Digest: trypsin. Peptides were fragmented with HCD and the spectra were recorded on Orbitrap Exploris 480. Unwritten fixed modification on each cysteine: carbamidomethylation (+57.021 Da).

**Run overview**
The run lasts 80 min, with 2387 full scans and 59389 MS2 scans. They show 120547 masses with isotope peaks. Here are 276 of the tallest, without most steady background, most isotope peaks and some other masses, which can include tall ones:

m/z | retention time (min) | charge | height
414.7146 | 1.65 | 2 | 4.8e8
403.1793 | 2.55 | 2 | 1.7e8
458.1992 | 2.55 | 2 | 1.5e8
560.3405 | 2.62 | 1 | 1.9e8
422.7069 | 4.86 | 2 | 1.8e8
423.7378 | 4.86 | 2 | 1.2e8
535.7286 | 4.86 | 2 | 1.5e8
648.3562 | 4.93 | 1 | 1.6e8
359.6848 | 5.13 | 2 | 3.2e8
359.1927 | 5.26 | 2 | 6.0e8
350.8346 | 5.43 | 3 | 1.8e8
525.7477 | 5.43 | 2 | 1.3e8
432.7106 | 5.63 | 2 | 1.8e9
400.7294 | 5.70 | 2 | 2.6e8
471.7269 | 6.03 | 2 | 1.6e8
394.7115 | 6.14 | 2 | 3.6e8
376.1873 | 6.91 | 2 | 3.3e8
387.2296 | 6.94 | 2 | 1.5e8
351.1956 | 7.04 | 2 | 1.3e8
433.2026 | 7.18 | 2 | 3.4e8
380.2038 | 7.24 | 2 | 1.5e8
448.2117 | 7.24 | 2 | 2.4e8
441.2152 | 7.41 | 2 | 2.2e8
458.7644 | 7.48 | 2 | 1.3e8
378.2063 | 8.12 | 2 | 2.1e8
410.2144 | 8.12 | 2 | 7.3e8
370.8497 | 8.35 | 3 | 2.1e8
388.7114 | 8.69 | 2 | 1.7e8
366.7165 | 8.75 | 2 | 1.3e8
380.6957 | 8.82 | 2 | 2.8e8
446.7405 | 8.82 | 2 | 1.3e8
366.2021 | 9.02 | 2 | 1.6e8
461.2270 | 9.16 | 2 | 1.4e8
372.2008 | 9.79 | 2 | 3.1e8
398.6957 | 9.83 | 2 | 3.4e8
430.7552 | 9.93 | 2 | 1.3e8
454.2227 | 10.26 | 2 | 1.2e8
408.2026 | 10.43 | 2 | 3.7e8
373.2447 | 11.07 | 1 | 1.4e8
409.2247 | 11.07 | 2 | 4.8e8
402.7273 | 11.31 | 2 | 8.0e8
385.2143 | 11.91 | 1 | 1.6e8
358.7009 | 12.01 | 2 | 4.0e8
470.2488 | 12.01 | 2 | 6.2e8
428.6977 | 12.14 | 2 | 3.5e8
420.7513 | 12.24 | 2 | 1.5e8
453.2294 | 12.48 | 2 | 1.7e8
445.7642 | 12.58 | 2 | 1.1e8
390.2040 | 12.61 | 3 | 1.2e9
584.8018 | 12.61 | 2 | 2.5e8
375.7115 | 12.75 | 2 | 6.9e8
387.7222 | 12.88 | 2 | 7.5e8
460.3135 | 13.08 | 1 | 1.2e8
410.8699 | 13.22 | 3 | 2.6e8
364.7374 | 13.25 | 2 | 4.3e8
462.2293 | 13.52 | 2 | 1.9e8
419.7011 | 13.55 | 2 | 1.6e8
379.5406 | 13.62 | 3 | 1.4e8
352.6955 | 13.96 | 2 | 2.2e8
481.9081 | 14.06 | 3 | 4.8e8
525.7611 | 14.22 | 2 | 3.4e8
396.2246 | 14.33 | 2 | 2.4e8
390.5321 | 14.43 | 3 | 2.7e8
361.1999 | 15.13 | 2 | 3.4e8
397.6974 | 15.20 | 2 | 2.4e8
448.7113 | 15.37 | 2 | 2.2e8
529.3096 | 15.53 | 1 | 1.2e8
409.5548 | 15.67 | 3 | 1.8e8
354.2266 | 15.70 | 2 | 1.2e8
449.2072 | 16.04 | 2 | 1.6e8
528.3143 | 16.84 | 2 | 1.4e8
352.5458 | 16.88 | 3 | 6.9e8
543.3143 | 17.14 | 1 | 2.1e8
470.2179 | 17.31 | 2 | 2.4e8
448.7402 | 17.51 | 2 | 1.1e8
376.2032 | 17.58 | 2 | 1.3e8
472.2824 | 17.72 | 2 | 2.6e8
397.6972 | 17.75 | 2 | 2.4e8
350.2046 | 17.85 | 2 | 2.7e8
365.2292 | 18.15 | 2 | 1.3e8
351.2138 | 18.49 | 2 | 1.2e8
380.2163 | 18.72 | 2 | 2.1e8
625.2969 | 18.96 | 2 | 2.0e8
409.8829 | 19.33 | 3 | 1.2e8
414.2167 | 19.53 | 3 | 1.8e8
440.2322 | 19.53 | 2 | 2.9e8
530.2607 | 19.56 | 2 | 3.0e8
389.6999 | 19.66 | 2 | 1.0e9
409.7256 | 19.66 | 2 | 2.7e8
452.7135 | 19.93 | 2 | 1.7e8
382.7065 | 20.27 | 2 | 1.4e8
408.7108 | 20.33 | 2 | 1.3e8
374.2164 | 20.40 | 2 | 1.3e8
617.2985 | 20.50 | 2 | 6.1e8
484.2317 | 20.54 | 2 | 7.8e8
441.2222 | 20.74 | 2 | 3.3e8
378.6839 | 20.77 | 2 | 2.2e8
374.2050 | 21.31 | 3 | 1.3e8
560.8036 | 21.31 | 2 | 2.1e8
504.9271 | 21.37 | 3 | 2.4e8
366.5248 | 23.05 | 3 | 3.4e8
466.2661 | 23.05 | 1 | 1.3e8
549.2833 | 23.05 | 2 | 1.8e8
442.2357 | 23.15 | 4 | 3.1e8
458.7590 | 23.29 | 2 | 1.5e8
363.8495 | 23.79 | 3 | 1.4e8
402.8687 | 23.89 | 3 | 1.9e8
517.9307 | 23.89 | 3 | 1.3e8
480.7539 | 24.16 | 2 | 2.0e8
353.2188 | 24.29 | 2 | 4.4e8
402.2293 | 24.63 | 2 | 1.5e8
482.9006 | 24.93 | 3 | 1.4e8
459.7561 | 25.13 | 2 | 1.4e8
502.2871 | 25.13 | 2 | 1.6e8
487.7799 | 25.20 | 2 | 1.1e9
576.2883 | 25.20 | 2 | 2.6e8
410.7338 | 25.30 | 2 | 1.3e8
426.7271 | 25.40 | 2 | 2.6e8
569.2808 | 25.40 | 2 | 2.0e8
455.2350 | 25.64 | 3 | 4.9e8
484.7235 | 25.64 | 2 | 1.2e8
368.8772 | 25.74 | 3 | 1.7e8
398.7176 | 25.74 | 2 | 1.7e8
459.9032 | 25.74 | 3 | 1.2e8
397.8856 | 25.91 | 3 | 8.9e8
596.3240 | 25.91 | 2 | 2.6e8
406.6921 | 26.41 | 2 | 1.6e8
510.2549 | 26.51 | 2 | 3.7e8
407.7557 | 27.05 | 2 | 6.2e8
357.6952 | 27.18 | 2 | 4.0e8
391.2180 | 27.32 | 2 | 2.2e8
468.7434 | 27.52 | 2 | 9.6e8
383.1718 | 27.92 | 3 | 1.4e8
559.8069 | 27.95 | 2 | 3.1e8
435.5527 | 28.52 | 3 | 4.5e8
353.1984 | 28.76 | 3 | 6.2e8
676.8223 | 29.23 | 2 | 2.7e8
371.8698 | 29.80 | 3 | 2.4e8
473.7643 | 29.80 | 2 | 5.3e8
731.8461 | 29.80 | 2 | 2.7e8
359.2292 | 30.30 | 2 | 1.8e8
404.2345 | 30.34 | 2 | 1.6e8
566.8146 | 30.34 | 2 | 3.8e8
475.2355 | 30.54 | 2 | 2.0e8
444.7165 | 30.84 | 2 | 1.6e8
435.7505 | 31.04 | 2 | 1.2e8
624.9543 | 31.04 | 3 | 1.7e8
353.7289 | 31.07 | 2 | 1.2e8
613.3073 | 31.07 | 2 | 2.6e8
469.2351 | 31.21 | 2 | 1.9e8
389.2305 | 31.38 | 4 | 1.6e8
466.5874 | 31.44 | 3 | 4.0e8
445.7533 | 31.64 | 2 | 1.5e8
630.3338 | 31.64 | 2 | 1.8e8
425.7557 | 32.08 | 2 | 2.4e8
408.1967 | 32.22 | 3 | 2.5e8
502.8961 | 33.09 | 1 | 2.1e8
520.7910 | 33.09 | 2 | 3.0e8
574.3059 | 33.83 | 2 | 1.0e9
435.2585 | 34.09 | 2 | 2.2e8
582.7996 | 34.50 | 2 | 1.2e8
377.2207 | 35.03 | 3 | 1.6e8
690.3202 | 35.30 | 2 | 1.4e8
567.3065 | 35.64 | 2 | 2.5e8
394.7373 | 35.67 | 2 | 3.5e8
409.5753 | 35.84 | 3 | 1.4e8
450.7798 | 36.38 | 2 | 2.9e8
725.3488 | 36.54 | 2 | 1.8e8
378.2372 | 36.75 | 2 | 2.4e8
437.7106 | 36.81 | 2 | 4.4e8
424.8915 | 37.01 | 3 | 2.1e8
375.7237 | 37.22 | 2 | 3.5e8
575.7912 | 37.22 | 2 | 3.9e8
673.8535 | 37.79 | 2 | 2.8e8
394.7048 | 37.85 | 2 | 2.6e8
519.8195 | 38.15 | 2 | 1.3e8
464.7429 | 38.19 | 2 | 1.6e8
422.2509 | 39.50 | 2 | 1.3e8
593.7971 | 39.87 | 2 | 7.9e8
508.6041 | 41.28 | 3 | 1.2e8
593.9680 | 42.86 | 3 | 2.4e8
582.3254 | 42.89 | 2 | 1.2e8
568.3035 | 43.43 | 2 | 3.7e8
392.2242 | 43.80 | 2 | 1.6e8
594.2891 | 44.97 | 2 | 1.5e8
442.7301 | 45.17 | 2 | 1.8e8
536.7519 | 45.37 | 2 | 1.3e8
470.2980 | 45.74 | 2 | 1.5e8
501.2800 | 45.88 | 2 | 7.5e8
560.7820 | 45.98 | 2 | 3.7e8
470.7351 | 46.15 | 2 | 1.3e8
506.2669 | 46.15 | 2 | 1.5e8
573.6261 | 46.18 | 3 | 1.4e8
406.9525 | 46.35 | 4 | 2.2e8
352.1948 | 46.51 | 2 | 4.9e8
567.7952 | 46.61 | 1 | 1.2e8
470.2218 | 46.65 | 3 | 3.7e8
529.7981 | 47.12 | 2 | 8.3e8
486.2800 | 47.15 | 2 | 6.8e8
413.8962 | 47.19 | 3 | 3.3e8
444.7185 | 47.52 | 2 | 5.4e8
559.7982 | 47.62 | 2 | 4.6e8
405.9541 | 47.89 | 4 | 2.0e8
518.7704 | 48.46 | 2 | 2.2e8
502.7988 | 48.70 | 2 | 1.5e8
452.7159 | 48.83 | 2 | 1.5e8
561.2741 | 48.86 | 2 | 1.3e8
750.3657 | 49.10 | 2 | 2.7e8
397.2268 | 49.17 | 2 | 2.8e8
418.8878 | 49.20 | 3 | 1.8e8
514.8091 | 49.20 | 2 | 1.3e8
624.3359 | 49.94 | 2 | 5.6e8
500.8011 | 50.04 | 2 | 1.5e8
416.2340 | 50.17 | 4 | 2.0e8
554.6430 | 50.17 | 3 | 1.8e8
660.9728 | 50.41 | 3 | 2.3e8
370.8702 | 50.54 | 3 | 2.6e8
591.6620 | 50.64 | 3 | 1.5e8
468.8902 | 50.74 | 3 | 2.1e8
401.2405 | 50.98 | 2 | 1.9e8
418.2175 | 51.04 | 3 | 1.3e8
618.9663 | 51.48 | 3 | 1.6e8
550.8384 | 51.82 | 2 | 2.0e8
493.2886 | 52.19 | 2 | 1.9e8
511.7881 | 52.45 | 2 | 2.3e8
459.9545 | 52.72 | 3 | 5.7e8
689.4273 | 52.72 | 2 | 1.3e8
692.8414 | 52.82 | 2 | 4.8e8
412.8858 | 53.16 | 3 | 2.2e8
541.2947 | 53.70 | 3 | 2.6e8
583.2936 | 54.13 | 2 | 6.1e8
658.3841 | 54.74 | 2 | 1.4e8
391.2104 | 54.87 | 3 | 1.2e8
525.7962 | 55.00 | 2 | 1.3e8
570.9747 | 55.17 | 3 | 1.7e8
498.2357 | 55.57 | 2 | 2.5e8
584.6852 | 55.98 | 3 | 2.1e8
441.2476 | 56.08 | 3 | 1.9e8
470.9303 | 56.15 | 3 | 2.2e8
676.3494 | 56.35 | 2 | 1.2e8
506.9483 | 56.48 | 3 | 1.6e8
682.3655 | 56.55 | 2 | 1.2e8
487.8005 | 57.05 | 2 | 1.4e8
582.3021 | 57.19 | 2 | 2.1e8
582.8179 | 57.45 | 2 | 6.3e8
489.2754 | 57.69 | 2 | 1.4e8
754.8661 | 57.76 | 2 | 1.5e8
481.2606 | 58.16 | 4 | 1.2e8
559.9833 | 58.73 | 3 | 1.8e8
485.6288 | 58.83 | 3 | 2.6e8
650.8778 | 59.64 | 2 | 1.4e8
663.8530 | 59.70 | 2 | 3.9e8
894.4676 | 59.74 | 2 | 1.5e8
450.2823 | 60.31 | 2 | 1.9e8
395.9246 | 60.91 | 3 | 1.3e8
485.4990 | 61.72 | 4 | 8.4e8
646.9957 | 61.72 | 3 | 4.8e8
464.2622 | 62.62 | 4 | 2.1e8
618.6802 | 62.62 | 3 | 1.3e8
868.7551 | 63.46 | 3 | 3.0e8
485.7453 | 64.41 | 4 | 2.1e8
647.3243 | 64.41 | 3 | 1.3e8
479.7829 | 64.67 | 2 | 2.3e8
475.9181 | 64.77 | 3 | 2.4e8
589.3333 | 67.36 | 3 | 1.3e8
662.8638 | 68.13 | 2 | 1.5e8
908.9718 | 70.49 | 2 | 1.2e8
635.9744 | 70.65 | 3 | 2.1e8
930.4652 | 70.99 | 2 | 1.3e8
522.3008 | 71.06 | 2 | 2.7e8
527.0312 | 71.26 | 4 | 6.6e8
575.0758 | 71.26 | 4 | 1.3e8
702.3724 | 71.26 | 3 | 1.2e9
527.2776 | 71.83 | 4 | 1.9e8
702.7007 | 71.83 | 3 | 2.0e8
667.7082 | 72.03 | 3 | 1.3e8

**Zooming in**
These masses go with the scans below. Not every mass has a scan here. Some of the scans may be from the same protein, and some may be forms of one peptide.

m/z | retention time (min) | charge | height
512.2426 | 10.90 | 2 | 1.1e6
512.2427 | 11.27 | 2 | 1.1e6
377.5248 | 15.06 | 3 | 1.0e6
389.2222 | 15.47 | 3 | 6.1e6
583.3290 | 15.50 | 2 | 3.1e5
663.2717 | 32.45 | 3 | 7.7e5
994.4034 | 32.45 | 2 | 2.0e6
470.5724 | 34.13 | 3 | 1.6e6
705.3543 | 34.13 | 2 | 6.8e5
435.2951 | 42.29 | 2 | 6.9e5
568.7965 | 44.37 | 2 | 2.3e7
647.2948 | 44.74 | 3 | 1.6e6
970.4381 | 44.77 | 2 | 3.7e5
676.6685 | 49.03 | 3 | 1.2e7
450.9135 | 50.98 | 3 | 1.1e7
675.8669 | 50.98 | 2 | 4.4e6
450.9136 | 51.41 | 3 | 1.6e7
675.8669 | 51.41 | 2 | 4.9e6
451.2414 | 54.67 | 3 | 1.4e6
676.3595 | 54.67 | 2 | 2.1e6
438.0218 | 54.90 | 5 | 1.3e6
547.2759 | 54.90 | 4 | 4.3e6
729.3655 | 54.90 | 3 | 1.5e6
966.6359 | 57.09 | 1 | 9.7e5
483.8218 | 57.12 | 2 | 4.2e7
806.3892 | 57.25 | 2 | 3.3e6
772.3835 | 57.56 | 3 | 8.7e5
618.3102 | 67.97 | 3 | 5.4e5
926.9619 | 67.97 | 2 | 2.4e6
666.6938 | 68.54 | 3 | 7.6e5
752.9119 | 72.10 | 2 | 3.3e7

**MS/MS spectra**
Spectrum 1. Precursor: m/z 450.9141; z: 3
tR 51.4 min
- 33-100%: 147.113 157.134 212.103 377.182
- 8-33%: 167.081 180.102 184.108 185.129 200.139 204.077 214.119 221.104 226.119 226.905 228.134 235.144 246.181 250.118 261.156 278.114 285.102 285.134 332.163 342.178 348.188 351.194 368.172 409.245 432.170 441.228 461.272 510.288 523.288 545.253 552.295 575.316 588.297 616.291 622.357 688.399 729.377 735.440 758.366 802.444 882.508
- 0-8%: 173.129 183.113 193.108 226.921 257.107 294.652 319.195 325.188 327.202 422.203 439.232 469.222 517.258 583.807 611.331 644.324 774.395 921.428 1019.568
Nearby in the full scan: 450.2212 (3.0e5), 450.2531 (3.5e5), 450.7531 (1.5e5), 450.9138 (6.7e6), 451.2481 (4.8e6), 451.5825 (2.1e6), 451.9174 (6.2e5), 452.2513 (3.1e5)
Assignments: 147.11 = y1, 173.13 = a2, 183.11 = b2-H2O, 246.18 = y2, 327.20 = int(LVN), 332.16 = b3, 368.17 = int(VMH), 377.18 = int(VNY), 409.25 = y3, 441.23 = a4, 469.22 = b4, 510.29 = y8++, 523.29 = y4, 588.30 = a5, 616.29 = b5, 622.36 = y5, 729.38 = b6, 735.44 = y6, 882.51 = y7, 1019.57 = y8
Assignment: TVMHFLVNYVK
Posterior probability: 99%
Close rivals: none

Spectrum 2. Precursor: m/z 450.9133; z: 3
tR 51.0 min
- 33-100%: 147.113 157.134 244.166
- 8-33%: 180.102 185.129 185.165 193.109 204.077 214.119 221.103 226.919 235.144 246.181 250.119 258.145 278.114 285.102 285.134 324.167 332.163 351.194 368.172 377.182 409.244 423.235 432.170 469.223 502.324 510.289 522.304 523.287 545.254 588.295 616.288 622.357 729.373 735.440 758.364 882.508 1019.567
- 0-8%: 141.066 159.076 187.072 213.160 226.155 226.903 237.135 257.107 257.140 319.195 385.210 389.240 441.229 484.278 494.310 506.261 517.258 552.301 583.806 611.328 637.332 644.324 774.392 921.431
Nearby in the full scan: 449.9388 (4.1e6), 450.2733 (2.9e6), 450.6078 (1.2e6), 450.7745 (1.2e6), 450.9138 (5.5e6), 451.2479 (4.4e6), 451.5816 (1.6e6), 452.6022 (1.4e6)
The same precursor as scan 1 and at about the same time. Shared peaks include scan 1's y2, y3, y4, y5, y6, y7, y8 and y8++.
Assignments: 147.11 = y1, 246.18 = y2, 332.16 = b3, 368.17 = int(VMH), 377.18 = int(VNY), 409.24 = y3, 441.23 = a4, 469.22 = b4, 506.26 = y4-NH3, 510.29 = y8++, 523.29 = y4, 588.30 = a5, 616.29 = b5, 622.36 = y5, 729.37 = b6, 735.44 = y6, 882.51 = y7, 1019.57 = y8
Assignment: TVMHFLVNYVK
Posterior probability: 99%
Close rivals: none

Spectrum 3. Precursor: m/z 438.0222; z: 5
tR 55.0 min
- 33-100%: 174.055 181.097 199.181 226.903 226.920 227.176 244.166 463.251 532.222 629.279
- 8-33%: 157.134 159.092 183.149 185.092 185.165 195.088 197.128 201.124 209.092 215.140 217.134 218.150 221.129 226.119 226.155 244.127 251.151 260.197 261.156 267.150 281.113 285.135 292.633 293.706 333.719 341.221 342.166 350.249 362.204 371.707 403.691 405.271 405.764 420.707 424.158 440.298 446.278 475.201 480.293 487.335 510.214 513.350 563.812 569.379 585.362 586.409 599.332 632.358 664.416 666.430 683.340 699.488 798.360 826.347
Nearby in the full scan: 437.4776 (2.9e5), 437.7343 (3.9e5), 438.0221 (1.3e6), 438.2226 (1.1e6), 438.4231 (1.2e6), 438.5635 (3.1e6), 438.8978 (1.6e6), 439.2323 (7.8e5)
Assignments: 201.12 = y2-NH3, 209.09 = b2-H2O, 218.15 = y2, 293.71 = y5++, 350.25 = y6++, 405.76 = y7-NH3++, 475.20 = b8-H2O++, 487.34 = y4, 532.22 = b9-H2O++, 569.38 = y5-NH3, 586.41 = y5, 699.49 = y6
Assignment: EPFFHGHDNYDQLVRIAK
Posterior probability: 60%
Close rivals: something else [40%]

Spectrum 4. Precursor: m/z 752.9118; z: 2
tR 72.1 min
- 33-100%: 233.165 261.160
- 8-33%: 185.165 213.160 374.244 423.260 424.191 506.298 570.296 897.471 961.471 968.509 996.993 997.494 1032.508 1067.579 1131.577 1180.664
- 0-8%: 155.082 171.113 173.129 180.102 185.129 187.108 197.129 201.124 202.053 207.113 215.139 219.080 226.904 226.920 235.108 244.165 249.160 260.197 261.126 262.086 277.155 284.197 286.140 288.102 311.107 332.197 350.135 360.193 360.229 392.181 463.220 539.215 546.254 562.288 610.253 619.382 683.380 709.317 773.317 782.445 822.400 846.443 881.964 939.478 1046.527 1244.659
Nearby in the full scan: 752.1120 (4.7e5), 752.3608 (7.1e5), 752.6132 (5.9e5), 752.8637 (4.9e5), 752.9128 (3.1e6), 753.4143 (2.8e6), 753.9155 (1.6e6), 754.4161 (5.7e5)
Assignments: 171.11 = int(VA), 185.17 = int(LV-CO), 213.16 = int(LV), 233.17 = a2, 249.16 = int(YI-CO), 260.20 = y2, 261.13 = int(IM(ox)), 261.16 = b2, 277.16 = int(YI), 284.20 = int(LVA), 286.14 = int(VAD), 311.11 = int(M(ox)Y), 350.14 = int(ADY), 360.23 = int(FLV), 374.24 = b3, 392.18 = int(DYI), 423.26 = y3, 424.19 = int(YIM(ox)), 463.22 = int(ADYI), 506.30 = y4-CH4SO, 539.22 = int(DYIM(ox)), 570.30 = y4, 619.38 = y5-CH4SO, 683.38 = y5, 782.45 = y6-CH4SO, 846.44 = y6, 897.47 = y7-CH4SO, 961.47 = y7, 968.51 = y8-CH4SO, 1032.51 = y8, 1067.58 = y9-CH4SO, 1131.58 = y9, 1180.66 = y10-CH4SO, 1244.66 = y10
Assignment: LFLVADYIM(ox)YLK
Posterior probability: 99%
Close rivals: none

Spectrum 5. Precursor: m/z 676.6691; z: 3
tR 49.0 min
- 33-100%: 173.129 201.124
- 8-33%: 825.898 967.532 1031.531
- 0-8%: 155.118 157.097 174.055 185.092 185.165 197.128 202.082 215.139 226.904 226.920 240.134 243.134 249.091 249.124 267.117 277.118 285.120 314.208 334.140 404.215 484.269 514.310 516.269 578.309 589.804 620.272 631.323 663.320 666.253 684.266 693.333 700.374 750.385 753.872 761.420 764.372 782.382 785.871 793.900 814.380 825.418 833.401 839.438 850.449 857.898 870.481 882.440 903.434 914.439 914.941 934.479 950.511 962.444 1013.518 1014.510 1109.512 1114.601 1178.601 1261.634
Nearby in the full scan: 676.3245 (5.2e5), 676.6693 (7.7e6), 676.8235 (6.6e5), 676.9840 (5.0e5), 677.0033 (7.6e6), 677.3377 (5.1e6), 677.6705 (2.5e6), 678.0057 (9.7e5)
Assignments: 173.13 = a2, 201.12 = b2, 202.08 = int(SGG), 314.21 = b3, 484.27 = y9-CH4SO++, 514.31 = y4-CH4SO, 516.27 = y9++, 578.31 = y4, 631.32 = y11-CH4SO++, 663.32 = y11++, 693.33 = y5, 700.37 = y6-CH4SO, 753.87 = y14-CH4SO++, 764.37 = y6, 782.38 = y15-CH4SO++, 785.87 = y14++, 814.38 = y15++, 825.90 = y16-CH4SO++, 857.90 = y16++, 870.48 = y8-CH4SO, 882.44 = y17-CH4SO++, 914.44 = y17++, 914.94 = y17++ isotope, 934.48 = y8, 967.53 = y9-CH4SO, 1013.52 = y9-H2O, 1014.51 = y9-NH3, 1031.53 = y9, 1261.63 = y11-CH4SO
Assignment: TVLSGGSTMYPGIADRM(ox)QK
Posterior probability: 99%
Close rivals: none

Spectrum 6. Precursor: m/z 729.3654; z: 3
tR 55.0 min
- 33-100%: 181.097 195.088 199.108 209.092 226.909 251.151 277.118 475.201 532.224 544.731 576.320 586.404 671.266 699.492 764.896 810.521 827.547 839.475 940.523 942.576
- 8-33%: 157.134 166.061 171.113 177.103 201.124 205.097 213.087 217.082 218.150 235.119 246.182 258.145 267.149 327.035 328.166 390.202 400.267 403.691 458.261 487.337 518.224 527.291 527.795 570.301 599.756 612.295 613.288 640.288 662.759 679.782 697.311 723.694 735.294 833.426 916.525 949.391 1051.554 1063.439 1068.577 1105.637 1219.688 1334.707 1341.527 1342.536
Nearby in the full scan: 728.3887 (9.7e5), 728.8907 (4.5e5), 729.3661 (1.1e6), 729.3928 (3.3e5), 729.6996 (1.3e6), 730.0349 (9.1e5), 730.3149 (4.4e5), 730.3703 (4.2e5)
Assignments: 195.09 = int(HG), 199.11 = a2, 201.12 = y2-NH3, 209.09 = b2-H2O, 218.15 = y2, 475.20 = b8-H2O++, 487.34 = y4, 532.22 = b9-H2O++, 586.40 = y5, 640.29 = b5-H2O, 671.27 = b11-H2O++, 697.31 = b6-H2O, 699.49 = y6, 723.69 = prec-NH3+++, 735.29 = b12-H2O++, 764.90 = y13++, 810.52 = y7-NH3, 827.55 = y7, 833.43 = y14++, 942.58 = y8, 949.39 = b8-H2O, 1063.44 = b9-H2O, 1105.64 = y9, 1219.69 = y10, 1334.71 = y11, 1341.53 = b11-H2O, 1342.54 = b11-H2O isotope
Assignment: EPFFHGHDNYDQLVRIAK
Posterior probability: 99%
Close rivals: none

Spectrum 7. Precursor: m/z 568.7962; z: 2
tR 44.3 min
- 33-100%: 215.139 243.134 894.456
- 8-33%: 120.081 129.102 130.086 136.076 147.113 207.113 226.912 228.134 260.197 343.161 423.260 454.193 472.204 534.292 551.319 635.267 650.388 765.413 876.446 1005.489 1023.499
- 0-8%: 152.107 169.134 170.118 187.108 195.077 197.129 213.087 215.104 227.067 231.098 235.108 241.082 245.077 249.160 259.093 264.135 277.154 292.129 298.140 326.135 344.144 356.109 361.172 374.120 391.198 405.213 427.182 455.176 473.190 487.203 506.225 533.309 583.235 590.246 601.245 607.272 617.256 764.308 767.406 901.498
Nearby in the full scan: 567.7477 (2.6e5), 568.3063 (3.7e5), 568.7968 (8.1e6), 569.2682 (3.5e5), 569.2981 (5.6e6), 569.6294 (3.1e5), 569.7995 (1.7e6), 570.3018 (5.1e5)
Assignments: 129.10 = y1-H2O, 130.09 = y1-NH3, 136.08 = immonium Y, 147.11 = y1, 215.14 = a2, 227.07 = int(ED-H2O), 228.13 = int(NL), 243.13 = b2, 245.08 = int(ED), 249.16 = int(LY-CO), 277.15 = int(LY), 343.16 = int(DNL), 423.26 = y3, 472.20 = int(LEDN), 487.20 = b4, 583.24 = b5-H2O, 601.25 = b5, 650.39 = y5, 765.41 = y6, 876.45 = y7-H2O, 894.46 = y7
Assignment: ELEDNLLYK
Posterior probability: 65%
Close rivals: LEEDNLLYK [30%]

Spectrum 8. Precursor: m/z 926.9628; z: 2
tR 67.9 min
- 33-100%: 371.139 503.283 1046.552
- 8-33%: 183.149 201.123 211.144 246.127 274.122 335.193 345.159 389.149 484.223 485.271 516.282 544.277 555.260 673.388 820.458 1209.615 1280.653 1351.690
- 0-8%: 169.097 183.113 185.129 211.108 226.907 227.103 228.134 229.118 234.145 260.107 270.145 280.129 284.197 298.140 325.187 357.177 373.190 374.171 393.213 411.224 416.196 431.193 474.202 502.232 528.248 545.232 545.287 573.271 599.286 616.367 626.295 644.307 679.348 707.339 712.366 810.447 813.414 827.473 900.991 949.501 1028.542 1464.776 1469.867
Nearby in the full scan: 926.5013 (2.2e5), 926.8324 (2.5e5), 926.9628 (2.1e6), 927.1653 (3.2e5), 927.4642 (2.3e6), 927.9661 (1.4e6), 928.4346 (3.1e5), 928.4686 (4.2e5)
Assignments: 169.10 = int(PA), 183.15 = int(LP-CO), 185.13 = int(LA), 201.12 = a2, 211.11 = b2-H2O, 211.14 = int(LP), 227.10 = int(PE), 229.12 = b2, 234.15 = y2, 246.13 = int(CL-CO), 260.11 = int(VC), 270.15 = int(PAT), 274.12 = int(CL), 335.19 = y3, 345.16 = int(CLA), 357.18 = int(PATS), 371.14 = b3-H2O, 373.19 = int(VCL), 374.17 = int(PEF), 389.15 = b3, 416.20 = int(CLAA), 431.19 = int(PEFG), 484.22 = b4-H2O, 485.27 = y5-H2O, 502.23 = b4, 503.28 = y5, 544.28 = int(PEFGL), 555.26 = b5-H2O, 573.27 = b5, 616.37 = y6, 626.30 = b6-H2O, 644.31 = b6, 673.39 = y7, 820.46 = y8, 949.50 = y9, 1028.54 = y10-H2O, 1046.55 = y10, 1209.62 = y11, 1280.65 = y12, 1351.69 = y13, 1464.78 = y14
Assignment: EVCLAAYPEFGLPATSK
Posterior probability: 99%
Close rivals: none

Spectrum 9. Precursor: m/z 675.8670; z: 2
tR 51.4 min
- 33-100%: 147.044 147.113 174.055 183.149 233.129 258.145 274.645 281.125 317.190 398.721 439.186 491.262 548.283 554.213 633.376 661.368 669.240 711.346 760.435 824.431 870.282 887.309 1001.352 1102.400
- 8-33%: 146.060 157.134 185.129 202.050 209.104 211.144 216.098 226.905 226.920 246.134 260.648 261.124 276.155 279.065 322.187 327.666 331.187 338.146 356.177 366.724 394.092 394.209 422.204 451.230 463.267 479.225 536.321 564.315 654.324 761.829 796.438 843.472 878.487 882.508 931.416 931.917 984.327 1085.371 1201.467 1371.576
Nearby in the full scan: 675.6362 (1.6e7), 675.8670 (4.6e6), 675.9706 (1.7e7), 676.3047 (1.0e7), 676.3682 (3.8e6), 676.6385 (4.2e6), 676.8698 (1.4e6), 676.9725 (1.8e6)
Assignments: 147.11 = y1, 882.51 = y7
Assignment: TVMHFLVNYVK
Posterior probability: 60%
Close rivals: something else [40%]

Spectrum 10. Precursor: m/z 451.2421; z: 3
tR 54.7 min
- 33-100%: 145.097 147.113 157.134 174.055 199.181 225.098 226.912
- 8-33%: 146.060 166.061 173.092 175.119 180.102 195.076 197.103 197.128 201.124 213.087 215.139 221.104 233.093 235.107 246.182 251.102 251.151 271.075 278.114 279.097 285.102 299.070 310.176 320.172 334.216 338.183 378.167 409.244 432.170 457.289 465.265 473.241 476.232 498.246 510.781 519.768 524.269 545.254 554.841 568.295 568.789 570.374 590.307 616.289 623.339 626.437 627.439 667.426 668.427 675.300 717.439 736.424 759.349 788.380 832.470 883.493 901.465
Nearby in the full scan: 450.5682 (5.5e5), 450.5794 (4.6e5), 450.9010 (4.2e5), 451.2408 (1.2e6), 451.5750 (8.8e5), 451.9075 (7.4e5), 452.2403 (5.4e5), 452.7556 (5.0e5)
Compared with scan 1, the neutral mass is about 0.98 Da heavier. The peaks in common include that scan's b5, y1, y2 and y3. Shifted by that mass, divided by the ion's charge: scan 1's y4 to 524.27, y5 to 623.34, y6 to 736.42, y7 to 883.49, y8++ to 510.78.
Assignments: 147.11 = y1, 201.12 = b2, 246.18 = y2, 409.24 = y3, 510.78 = y8++, 524.27 = y4, 545.25 = b9-NH3++, 616.29 = b5, 623.34 = y5, 736.42 = y6, 883.49 = y7
Assignment: TVMHFLVN(deam)YVK
Posterior probability: 99%
Close rivals: none

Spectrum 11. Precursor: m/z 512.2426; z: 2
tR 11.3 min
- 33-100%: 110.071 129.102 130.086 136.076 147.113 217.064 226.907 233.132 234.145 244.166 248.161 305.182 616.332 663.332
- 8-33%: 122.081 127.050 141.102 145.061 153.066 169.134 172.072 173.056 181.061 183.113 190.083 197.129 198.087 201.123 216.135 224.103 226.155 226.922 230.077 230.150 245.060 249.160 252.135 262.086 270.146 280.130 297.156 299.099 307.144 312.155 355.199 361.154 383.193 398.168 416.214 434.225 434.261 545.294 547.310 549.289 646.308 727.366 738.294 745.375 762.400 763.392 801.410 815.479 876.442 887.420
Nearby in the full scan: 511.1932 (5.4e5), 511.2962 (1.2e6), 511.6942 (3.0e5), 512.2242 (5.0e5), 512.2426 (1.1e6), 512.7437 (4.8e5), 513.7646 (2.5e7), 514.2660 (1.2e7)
Assignments: 129.10 = y1-H2O, 130.09 = y1-NH3, 147.11 = y1, 198.09 = b2-CH4SO, 230.15 = y2-H2O, 245.06 = b2-NH3, 248.16 = y2, 262.09 = b2, 297.16 = b3-CH4SO, 361.15 = b3, 434.26 = y4, 549.29 = y5, 646.31 = y6-NH3, 663.33 = y6, 745.38 = y7-NH3, 762.40 = y7, 876.44 = y8
Assignment: M(ox)NVNDSVTK
Posterior probability: 99%
Close rivals: none

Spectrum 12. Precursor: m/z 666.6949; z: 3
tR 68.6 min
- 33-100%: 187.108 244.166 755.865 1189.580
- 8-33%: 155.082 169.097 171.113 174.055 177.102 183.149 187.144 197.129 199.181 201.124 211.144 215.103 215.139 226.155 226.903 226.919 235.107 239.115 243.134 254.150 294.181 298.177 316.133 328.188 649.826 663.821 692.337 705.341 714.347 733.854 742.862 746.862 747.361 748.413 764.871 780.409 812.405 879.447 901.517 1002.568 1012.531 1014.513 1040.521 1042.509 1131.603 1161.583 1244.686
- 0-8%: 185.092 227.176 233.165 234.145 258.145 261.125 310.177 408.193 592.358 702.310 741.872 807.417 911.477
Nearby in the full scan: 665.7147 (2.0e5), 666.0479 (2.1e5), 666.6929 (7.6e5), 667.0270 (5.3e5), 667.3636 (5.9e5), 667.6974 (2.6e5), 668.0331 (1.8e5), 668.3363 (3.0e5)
Assignments: 177.10 = a2, 226.16 = y2-H2O, 244.17 = y2, 663.82 = b10++, 705.34 = b11-H2O++, 714.35 = b11++, 755.87 = b12-H2O++, 764.87 = b12++, 812.41 = b13-H2O++, 879.45 = b7, 1014.51 = a8, 1042.51 = b8, 1161.58 = a9, 1189.58 = b9
Assignment: GFTRLW(kyn)NYFHTTLIPK
Posterior probability: 35%
Close rivals: something else [65%]

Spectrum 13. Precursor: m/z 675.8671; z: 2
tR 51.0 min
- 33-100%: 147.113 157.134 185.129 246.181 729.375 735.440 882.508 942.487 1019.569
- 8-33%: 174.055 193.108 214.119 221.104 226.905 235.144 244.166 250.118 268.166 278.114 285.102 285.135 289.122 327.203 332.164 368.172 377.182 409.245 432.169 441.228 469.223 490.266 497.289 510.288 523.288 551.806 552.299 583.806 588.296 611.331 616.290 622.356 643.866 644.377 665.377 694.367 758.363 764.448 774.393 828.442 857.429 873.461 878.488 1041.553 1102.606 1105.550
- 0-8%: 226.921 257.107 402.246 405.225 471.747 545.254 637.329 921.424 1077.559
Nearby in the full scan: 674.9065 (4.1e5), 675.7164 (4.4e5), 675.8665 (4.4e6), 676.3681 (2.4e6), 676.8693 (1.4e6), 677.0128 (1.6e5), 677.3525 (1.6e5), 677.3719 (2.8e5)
The same neutral mass as scan 1, in a different charge state and at about the same time. The peaks in common include that scan's y2, y3, y4, y5, y6, y7, y8 and y8++.
Assignments: 147.11 = y1, 214.12 = int(VN), 246.18 = y2, 250.12 = int(NY-CO), 278.11 = int(NY), 285.14 = int(HF), 327.20 = int(LVN), 332.16 = b3, 368.17 = int(VMH), 377.18 = int(VNY), 409.25 = y3, 441.23 = a4, 469.22 = b4, 471.75 = b8++, 490.27 = int(LVNY), 497.29 = int(HFLV), 510.29 = y8++, 523.29 = y4, 588.30 = a5, 616.29 = b5, 622.36 = y5, 729.38 = b6, 735.44 = y6, 828.44 = b7, 882.51 = y7, 942.49 = b8, 1019.57 = y8, 1077.56 = a9, 1105.55 = b9
Assignment: TVMHFLVNYVK
Posterior probability: 99%
Close rivals: none

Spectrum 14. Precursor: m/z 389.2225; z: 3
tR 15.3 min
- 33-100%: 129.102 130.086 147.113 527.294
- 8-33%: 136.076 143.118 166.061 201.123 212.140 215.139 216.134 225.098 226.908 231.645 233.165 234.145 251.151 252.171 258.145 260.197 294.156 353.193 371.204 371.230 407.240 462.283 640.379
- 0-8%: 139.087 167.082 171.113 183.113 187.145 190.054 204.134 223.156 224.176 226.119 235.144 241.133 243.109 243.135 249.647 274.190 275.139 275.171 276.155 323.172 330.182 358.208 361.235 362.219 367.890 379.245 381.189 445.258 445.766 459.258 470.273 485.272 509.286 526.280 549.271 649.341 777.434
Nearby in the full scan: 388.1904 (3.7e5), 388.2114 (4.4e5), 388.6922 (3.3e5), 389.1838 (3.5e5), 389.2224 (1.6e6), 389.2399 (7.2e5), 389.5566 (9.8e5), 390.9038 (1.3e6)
Assignments: 129.10 = y1-H2O, 130.09 = y1-NH3, 147.11 = y1, 212.14 = b2-CH4SO, 216.13 = y2-H2O, 234.15 = y2, 294.16 = int(GVH), 353.19 = y3-H2O, 367.89 = prec-CH4SO+++, 371.20 = y3, 379.25 = int(KIH), 381.19 = int(GVHS), 407.24 = int(HLGV), 445.77 = y8++, 462.28 = b4-CH4SO, 470.27 = y4, 509.29 = y5-H2O, 526.28 = b4, 527.29 = y5, 640.38 = y6, 777.43 = y7
Assignment: M(ox)KIHLGVHSK
Posterior probability: 99%
Close rivals: none

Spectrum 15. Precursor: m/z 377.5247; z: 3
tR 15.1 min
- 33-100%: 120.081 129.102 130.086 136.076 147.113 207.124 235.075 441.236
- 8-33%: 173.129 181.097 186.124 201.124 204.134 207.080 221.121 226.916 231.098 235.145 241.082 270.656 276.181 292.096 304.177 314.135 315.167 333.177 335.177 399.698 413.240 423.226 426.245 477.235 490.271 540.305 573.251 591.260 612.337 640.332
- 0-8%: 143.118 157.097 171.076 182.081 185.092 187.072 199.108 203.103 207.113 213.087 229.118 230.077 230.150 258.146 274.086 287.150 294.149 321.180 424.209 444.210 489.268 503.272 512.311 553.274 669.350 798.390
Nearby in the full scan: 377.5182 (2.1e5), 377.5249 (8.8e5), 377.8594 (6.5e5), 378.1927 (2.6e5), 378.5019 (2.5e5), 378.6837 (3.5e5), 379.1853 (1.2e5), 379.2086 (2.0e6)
Assignments: 120.08 = immonium F, 129.10 = y1-H2O, 130.09 = y1-NH3, 147.11 = y1, 186.12 = y2-H2O, 187.07 = int(EG), 201.12 = int(VE-CO), 204.13 = y2, 221.12 = b3++, 229.12 = int(VE), 270.66 = b4++, 276.18 = a2, 287.15 = b2-NH3, 304.18 = b2, 315.17 = y3-H2O, 333.18 = y3, 335.18 = b5++, 399.70 = b6++, 413.24 = a3, 423.23 = b3-H2O, 424.21 = b3-NH3, 441.24 = b3, 444.21 = y4-H2O, 512.31 = a4, 540.31 = b4, 573.25 = y5-H2O, 591.26 = y5, 669.35 = b5, 798.39 = b6
Assignment: RFHVEEEGK
Posterior probability: 99%
Close rivals: none

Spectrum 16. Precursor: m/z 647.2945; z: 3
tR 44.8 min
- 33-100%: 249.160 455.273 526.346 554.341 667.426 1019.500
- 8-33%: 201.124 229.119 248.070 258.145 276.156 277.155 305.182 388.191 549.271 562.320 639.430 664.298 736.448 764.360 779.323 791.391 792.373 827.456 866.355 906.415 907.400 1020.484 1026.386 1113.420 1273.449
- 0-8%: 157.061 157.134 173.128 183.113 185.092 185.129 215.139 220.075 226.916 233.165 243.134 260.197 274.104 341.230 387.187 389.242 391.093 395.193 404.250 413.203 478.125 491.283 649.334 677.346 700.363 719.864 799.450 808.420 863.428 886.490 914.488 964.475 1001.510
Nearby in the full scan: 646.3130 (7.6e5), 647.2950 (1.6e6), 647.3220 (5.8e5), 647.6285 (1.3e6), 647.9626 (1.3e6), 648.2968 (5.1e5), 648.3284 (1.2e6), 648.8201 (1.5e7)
Assignments: 157.13 = int(IA-CO), 185.13 = int(IA), 215.14 = int(LE-CO), 220.08 = int(CS-CO), 243.13 = int(LE), 248.07 = int(CS), 258.15 = y2-H2O, 276.16 = y2, 341.23 = b3, 389.24 = y3, 391.09 = int(DDC), 455.27 = b4, 478.13 = int(CSDD), 526.35 = a5, 549.27 = y4, 554.34 = b5, 639.43 = a6, 664.30 = y5, 667.43 = b6, 779.32 = y6, 827.46 = b7, 866.36 = y7, 886.49 = a8, 914.49 = b8, 1026.39 = y8, 1113.42 = y9, 1273.45 = y10
Assignment: RIANVLCSCSDDCLEK
Posterior probability: 99%
Close rivals: none

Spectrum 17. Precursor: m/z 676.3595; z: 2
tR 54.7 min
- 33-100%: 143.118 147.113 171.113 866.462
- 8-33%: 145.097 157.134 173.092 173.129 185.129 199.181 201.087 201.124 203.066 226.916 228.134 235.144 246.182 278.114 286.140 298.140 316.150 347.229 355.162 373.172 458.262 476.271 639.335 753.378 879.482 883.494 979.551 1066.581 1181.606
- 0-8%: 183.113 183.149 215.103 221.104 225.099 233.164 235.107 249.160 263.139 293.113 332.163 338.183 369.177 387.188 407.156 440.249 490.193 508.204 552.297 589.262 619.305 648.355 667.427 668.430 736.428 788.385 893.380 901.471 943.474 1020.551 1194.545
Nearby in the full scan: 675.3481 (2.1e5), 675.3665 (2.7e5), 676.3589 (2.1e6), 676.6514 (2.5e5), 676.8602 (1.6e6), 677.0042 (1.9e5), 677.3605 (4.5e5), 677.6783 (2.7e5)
The same neutral mass as scan 10, in a different charge state and at about the same time. Recurring here: scan 10's b2, y1, y2, y6 and y7.
Assignments: 147.11 = y1, 173.13 = a2, 183.11 = b2-H2O, 201.12 = b2, 246.18 = y2, 332.16 = b3, 736.43 = y6, 866.46 = y7-NH3, 883.49 = y7, 943.47 = b8, 1020.55 = y8
Assignment: TVMHFLVN(deam)YVK
Posterior probability: 95%
Close rivals: none

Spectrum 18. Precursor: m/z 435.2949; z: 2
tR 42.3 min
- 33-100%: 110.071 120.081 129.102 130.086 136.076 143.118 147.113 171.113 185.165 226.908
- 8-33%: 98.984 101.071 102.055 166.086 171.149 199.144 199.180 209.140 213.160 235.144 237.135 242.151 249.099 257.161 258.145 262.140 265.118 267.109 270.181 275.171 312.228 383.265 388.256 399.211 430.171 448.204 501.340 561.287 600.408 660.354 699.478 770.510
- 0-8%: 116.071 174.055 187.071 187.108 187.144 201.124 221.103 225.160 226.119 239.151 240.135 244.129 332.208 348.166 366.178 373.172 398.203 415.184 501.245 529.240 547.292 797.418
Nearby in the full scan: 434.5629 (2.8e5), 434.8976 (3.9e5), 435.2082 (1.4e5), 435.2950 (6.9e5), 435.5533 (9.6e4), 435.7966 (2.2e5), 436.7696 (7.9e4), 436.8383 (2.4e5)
Assignments: 101.07 = immonium Q, 129.10 = y1-H2O, 130.09 = y1-NH3, 143.12 = a2, 147.11 = y1, 171.11 = b2, 257.16 = y2-H2O, 258.15 = y2-NH3, 270.18 = b3, 275.17 = y2, 312.23 = int(VVL), 383.27 = int(AVVL), 388.26 = y3, 501.34 = y4, 600.41 = y5, 699.48 = y6, 770.51 = y7
Assignment: VAVVLIQK
Posterior probability: 98%
Close rivals: none

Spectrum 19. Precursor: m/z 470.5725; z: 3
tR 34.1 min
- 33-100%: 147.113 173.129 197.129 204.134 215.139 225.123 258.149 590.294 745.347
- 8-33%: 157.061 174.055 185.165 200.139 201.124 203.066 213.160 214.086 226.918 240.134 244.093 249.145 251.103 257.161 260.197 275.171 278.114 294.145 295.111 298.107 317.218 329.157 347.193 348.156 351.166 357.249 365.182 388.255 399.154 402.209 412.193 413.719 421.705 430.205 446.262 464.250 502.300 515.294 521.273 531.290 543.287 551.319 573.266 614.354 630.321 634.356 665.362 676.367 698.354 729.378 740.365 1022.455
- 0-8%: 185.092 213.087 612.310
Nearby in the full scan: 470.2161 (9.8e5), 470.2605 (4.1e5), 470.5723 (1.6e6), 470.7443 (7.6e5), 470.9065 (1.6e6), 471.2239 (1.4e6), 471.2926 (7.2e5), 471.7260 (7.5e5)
Assignments: 147.11 = y1, 257.16 = y2-H2O, 275.17 = y2, 329.16 = b3, 388.26 = y3, 402.21 = a4, 412.19 = b4-H2O, 430.21 = b4, 502.30 = y4, 515.29 = a5, 543.29 = b5, 612.31 = b6-H2O, 630.32 = b6, 665.36 = y5, 745.35 = b7, 1022.46 = b9
Assignment: DGRTLSDYNIQK
Posterior probability: 99%
Close rivals: none

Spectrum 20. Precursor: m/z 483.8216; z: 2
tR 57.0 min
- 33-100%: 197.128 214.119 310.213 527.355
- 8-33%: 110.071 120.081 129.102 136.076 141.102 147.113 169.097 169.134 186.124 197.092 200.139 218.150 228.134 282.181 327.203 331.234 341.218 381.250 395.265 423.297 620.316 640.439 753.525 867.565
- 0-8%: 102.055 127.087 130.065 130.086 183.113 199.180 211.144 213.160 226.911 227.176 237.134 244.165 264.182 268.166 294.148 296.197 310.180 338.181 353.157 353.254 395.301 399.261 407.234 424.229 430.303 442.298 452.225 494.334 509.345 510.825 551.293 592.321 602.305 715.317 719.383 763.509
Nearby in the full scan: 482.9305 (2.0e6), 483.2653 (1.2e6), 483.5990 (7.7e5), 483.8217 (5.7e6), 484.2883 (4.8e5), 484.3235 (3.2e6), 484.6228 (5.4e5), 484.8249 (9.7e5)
Assignments: 129.10 = y1-H2O, 130.09 = y1-NH3, 147.11 = y1, 169.13 = int(PV-CO), 186.12 = a2, 197.09 = b2-NH3, 197.13 = int(PV), 199.18 = int(II-CO), 200.14 = y2-H2O, 211.14 = int(IP), 213.16 = int(VI), 214.12 = b2, 218.15 = y2, 227.18 = int(II), 228.13 = int(NI), 264.18 = y5++, 310.18 = b3-NH3, 310.21 = int(IPV), 327.20 = b3, 331.23 = y3, 341.22 = int(NII), 381.25 = int(PVIA), 423.30 = int(IIPV), 430.30 = y4, 527.36 = y5, 640.44 = y6, 753.53 = y7, 867.57 = y8
Assignment: VNIIPVIAK
Posterior probability: 99%
Close rivals: none

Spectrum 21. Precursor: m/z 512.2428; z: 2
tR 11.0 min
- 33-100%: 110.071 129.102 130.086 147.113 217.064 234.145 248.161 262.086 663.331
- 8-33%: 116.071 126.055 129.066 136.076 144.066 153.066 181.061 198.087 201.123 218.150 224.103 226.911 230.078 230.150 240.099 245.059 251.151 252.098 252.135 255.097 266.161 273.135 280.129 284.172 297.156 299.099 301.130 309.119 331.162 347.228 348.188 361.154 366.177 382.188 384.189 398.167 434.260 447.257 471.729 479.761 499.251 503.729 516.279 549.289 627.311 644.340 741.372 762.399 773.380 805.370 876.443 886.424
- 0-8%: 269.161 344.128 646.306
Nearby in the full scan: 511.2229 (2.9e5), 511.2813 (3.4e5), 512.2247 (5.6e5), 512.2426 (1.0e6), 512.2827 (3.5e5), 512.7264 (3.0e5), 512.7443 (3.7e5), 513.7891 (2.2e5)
Same precursor as scan 11 and at about the same time. Shared peaks include scan 11's b3, y1, y2, y4, y5, y6, y7 and y8.
Assignments: 129.10 = y1-H2O, 130.09 = y1-NH3, 147.11 = y1, 198.09 = b2-CH4SO, 230.15 = y2-H2O, 245.06 = b2-NH3, 248.16 = y2, 262.09 = b2, 297.16 = b3-CH4SO, 344.13 = b3-NH3, 347.23 = y3, 361.15 = b3, 434.26 = y4, 503.73 = prec-NH3++, 549.29 = y5, 646.31 = y6-NH3, 663.33 = y6, 762.40 = y7, 876.44 = y8
Assignment: M(ox)NVNDSVTK
Posterior probability: 99%
Close rivals: none

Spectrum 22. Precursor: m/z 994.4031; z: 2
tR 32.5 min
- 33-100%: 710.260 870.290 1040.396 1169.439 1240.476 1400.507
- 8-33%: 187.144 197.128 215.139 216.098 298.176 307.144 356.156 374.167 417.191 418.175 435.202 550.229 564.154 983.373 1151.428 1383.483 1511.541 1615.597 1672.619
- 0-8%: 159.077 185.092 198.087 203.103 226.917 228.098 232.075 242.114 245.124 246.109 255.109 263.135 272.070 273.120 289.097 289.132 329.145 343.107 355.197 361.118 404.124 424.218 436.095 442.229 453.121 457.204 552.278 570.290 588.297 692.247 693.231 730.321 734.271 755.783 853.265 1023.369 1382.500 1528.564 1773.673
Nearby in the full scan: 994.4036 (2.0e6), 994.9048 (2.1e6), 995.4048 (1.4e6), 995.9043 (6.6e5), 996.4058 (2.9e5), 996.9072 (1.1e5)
Assignments: 159.08 = int(TG), 185.09 = int(TT-H2O), 187.14 = a2, 197.13 = b2-H2O, 198.09 = int(SQ-H2O), 203.10 = int(TT), 215.14 = b2, 216.10 = int(SQ), 228.10 = int(TGS-H2O), 232.08 = int(CA), 246.11 = int(TGS), 255.11 = int(GSQ-H2O), 273.12 = int(GSQ), 289.10 = int(QC), 289.13 = y2-H2O, 298.18 = b3-H2O, 307.14 = y2, 343.11 = int(CAE-H2O), 355.20 = b4-H2O, 361.12 = int(CAE), 374.17 = int(TGSQ), 404.12 = int(CDQ), 417.19 = y3-H2O, 418.18 = y3-NH3, 435.20 = y3, 436.10 = int(CCD), 442.23 = b5-H2O, 550.23 = y4, 564.15 = int(CCDQ), 570.29 = b6-H2O, 588.30 = b6, 692.25 = y5-H2O, 693.23 = y5-NH3, 710.26 = y5, 730.32 = b7-H2O, 755.78 = y12-H2O++, 853.27 = y6-NH3, 870.29 = y6, 983.37 = y7, 1023.37 = y8-NH3, 1040.40 = y8, 1151.43 = y9-H2O, 1169.44 = y9, 1240.48 = y10, 1382.50 = y11-H2O, 1383.48 = y11-NH3, 1400.51 = y11, 1511.54 = y12-NH3, 1528.56 = y12, 1615.60 = y13, 1672.62 = y14, 1773.67 = y15
Assignment: LTTGSQCAEGLCCDQCK
Posterior probability: 99%
Close rivals: none

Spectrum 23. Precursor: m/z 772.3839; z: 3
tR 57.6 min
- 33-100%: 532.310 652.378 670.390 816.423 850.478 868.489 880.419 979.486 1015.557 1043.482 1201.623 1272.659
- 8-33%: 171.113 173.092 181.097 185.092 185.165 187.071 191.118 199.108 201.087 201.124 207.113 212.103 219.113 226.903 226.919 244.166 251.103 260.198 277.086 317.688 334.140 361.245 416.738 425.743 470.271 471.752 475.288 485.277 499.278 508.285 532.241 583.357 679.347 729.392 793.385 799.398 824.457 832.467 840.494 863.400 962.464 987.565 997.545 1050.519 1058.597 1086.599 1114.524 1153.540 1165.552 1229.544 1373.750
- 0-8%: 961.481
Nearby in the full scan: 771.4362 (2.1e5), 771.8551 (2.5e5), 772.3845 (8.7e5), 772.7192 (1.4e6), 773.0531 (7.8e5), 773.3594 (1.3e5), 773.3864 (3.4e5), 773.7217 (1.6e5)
Assignments: 171.11 = int(PT-CO), 173.09 = a2, 181.10 = int(PT-H2O), 185.09 = int(SP), 187.07 = int(AD), 191.12 = int(FA-CO), 199.11 = int(PT), 201.09 = b2, 201.12 = int(IS), 219.11 = int(FA), 251.10 = int(YS), 260.20 = y2, 334.14 = int(FAD), 361.25 = y3, 425.74 = b8-H2O++, 470.27 = b4, 475.29 = y4, 499.28 = b9-H2O++, 508.29 = b9++, 532.24 = int(PTFAD), 532.31 = y5, 583.36 = b5, 652.38 = b6-H2O, 670.39 = b6, 679.35 = y6, 729.39 = y7-CH4SO, 793.39 = y7, 816.42 = y8-CH4SO, 840.49 = a8, 850.48 = b8-H2O, 863.40 = y8-NH3, 868.49 = b8, 880.42 = y8, 979.49 = y9-CH4SO, 987.57 = a9, 997.55 = b9-H2O, 1015.56 = b9, 1043.48 = y9, 1050.52 = y10-CH4SO, 1058.60 = a10, 1086.60 = b10, 1114.52 = y10, 1165.55 = y11-CH4SO, 1201.62 = b11, 1229.54 = y11, 1272.66 = b12
Assignment: EAIRISPTFADAYSNM(ox)GNTLK
Posterior probability: 99%
Close rivals: none

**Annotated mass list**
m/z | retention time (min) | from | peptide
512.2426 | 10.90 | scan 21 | M(ox)NVNDSVTK
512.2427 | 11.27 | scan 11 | M(ox)NVNDSVTK
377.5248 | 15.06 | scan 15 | RFHVEEEGK
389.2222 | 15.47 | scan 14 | M(ox)KIHLGVHSK
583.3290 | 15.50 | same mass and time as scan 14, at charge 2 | M(ox)KIHLGVHSK
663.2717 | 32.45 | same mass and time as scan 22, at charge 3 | LTTGSQCAEGLCCDQCK
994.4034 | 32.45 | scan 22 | LTTGSQCAEGLCCDQCK
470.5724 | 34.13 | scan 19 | DGRTLSDYNIQK
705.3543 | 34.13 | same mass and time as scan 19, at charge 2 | DGRTLSDYNIQK
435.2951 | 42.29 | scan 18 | VAVVLIQK
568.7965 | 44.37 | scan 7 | ELEDNLLYK (uncertain)
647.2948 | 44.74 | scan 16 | RIANVLCSCSDDCLEK
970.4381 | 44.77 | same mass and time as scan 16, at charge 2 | RIANVLCSCSDDCLEK
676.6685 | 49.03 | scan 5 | TVLSGGSTMYPGIADRM(ox)QK
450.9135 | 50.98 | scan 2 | TVMHFLVNYVK
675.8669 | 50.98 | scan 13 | TVMHFLVNYVK
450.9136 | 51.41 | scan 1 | TVMHFLVNYVK
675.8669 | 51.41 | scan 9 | TVMHFLVNYVK (uncertain)
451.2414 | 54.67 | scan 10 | TVMHFLVN(deam)YVK
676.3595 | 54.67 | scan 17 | TVMHFLVN(deam)YVK
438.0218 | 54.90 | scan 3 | EPFFHGHDNYDQLVRIAK (uncertain)
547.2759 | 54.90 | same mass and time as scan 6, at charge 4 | EPFFHGHDNYDQLVRIAK
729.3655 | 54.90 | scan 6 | EPFFHGHDNYDQLVRIAK
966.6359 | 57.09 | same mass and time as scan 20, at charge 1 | VNIIPVIAK
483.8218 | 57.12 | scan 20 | VNIIPVIAK
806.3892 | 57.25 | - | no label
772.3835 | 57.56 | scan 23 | EAIRISPTFADAYSNM(ox)GNTLK
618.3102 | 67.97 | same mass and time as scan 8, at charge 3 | EVCLAAYPEFGLPATSK
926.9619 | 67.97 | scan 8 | EVCLAAYPEFGLPATSK
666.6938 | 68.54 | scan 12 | GFTRLW(kyn)NYFHTTLIPK (only a guess)
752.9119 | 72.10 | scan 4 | LFLVADYIM(ox)YLK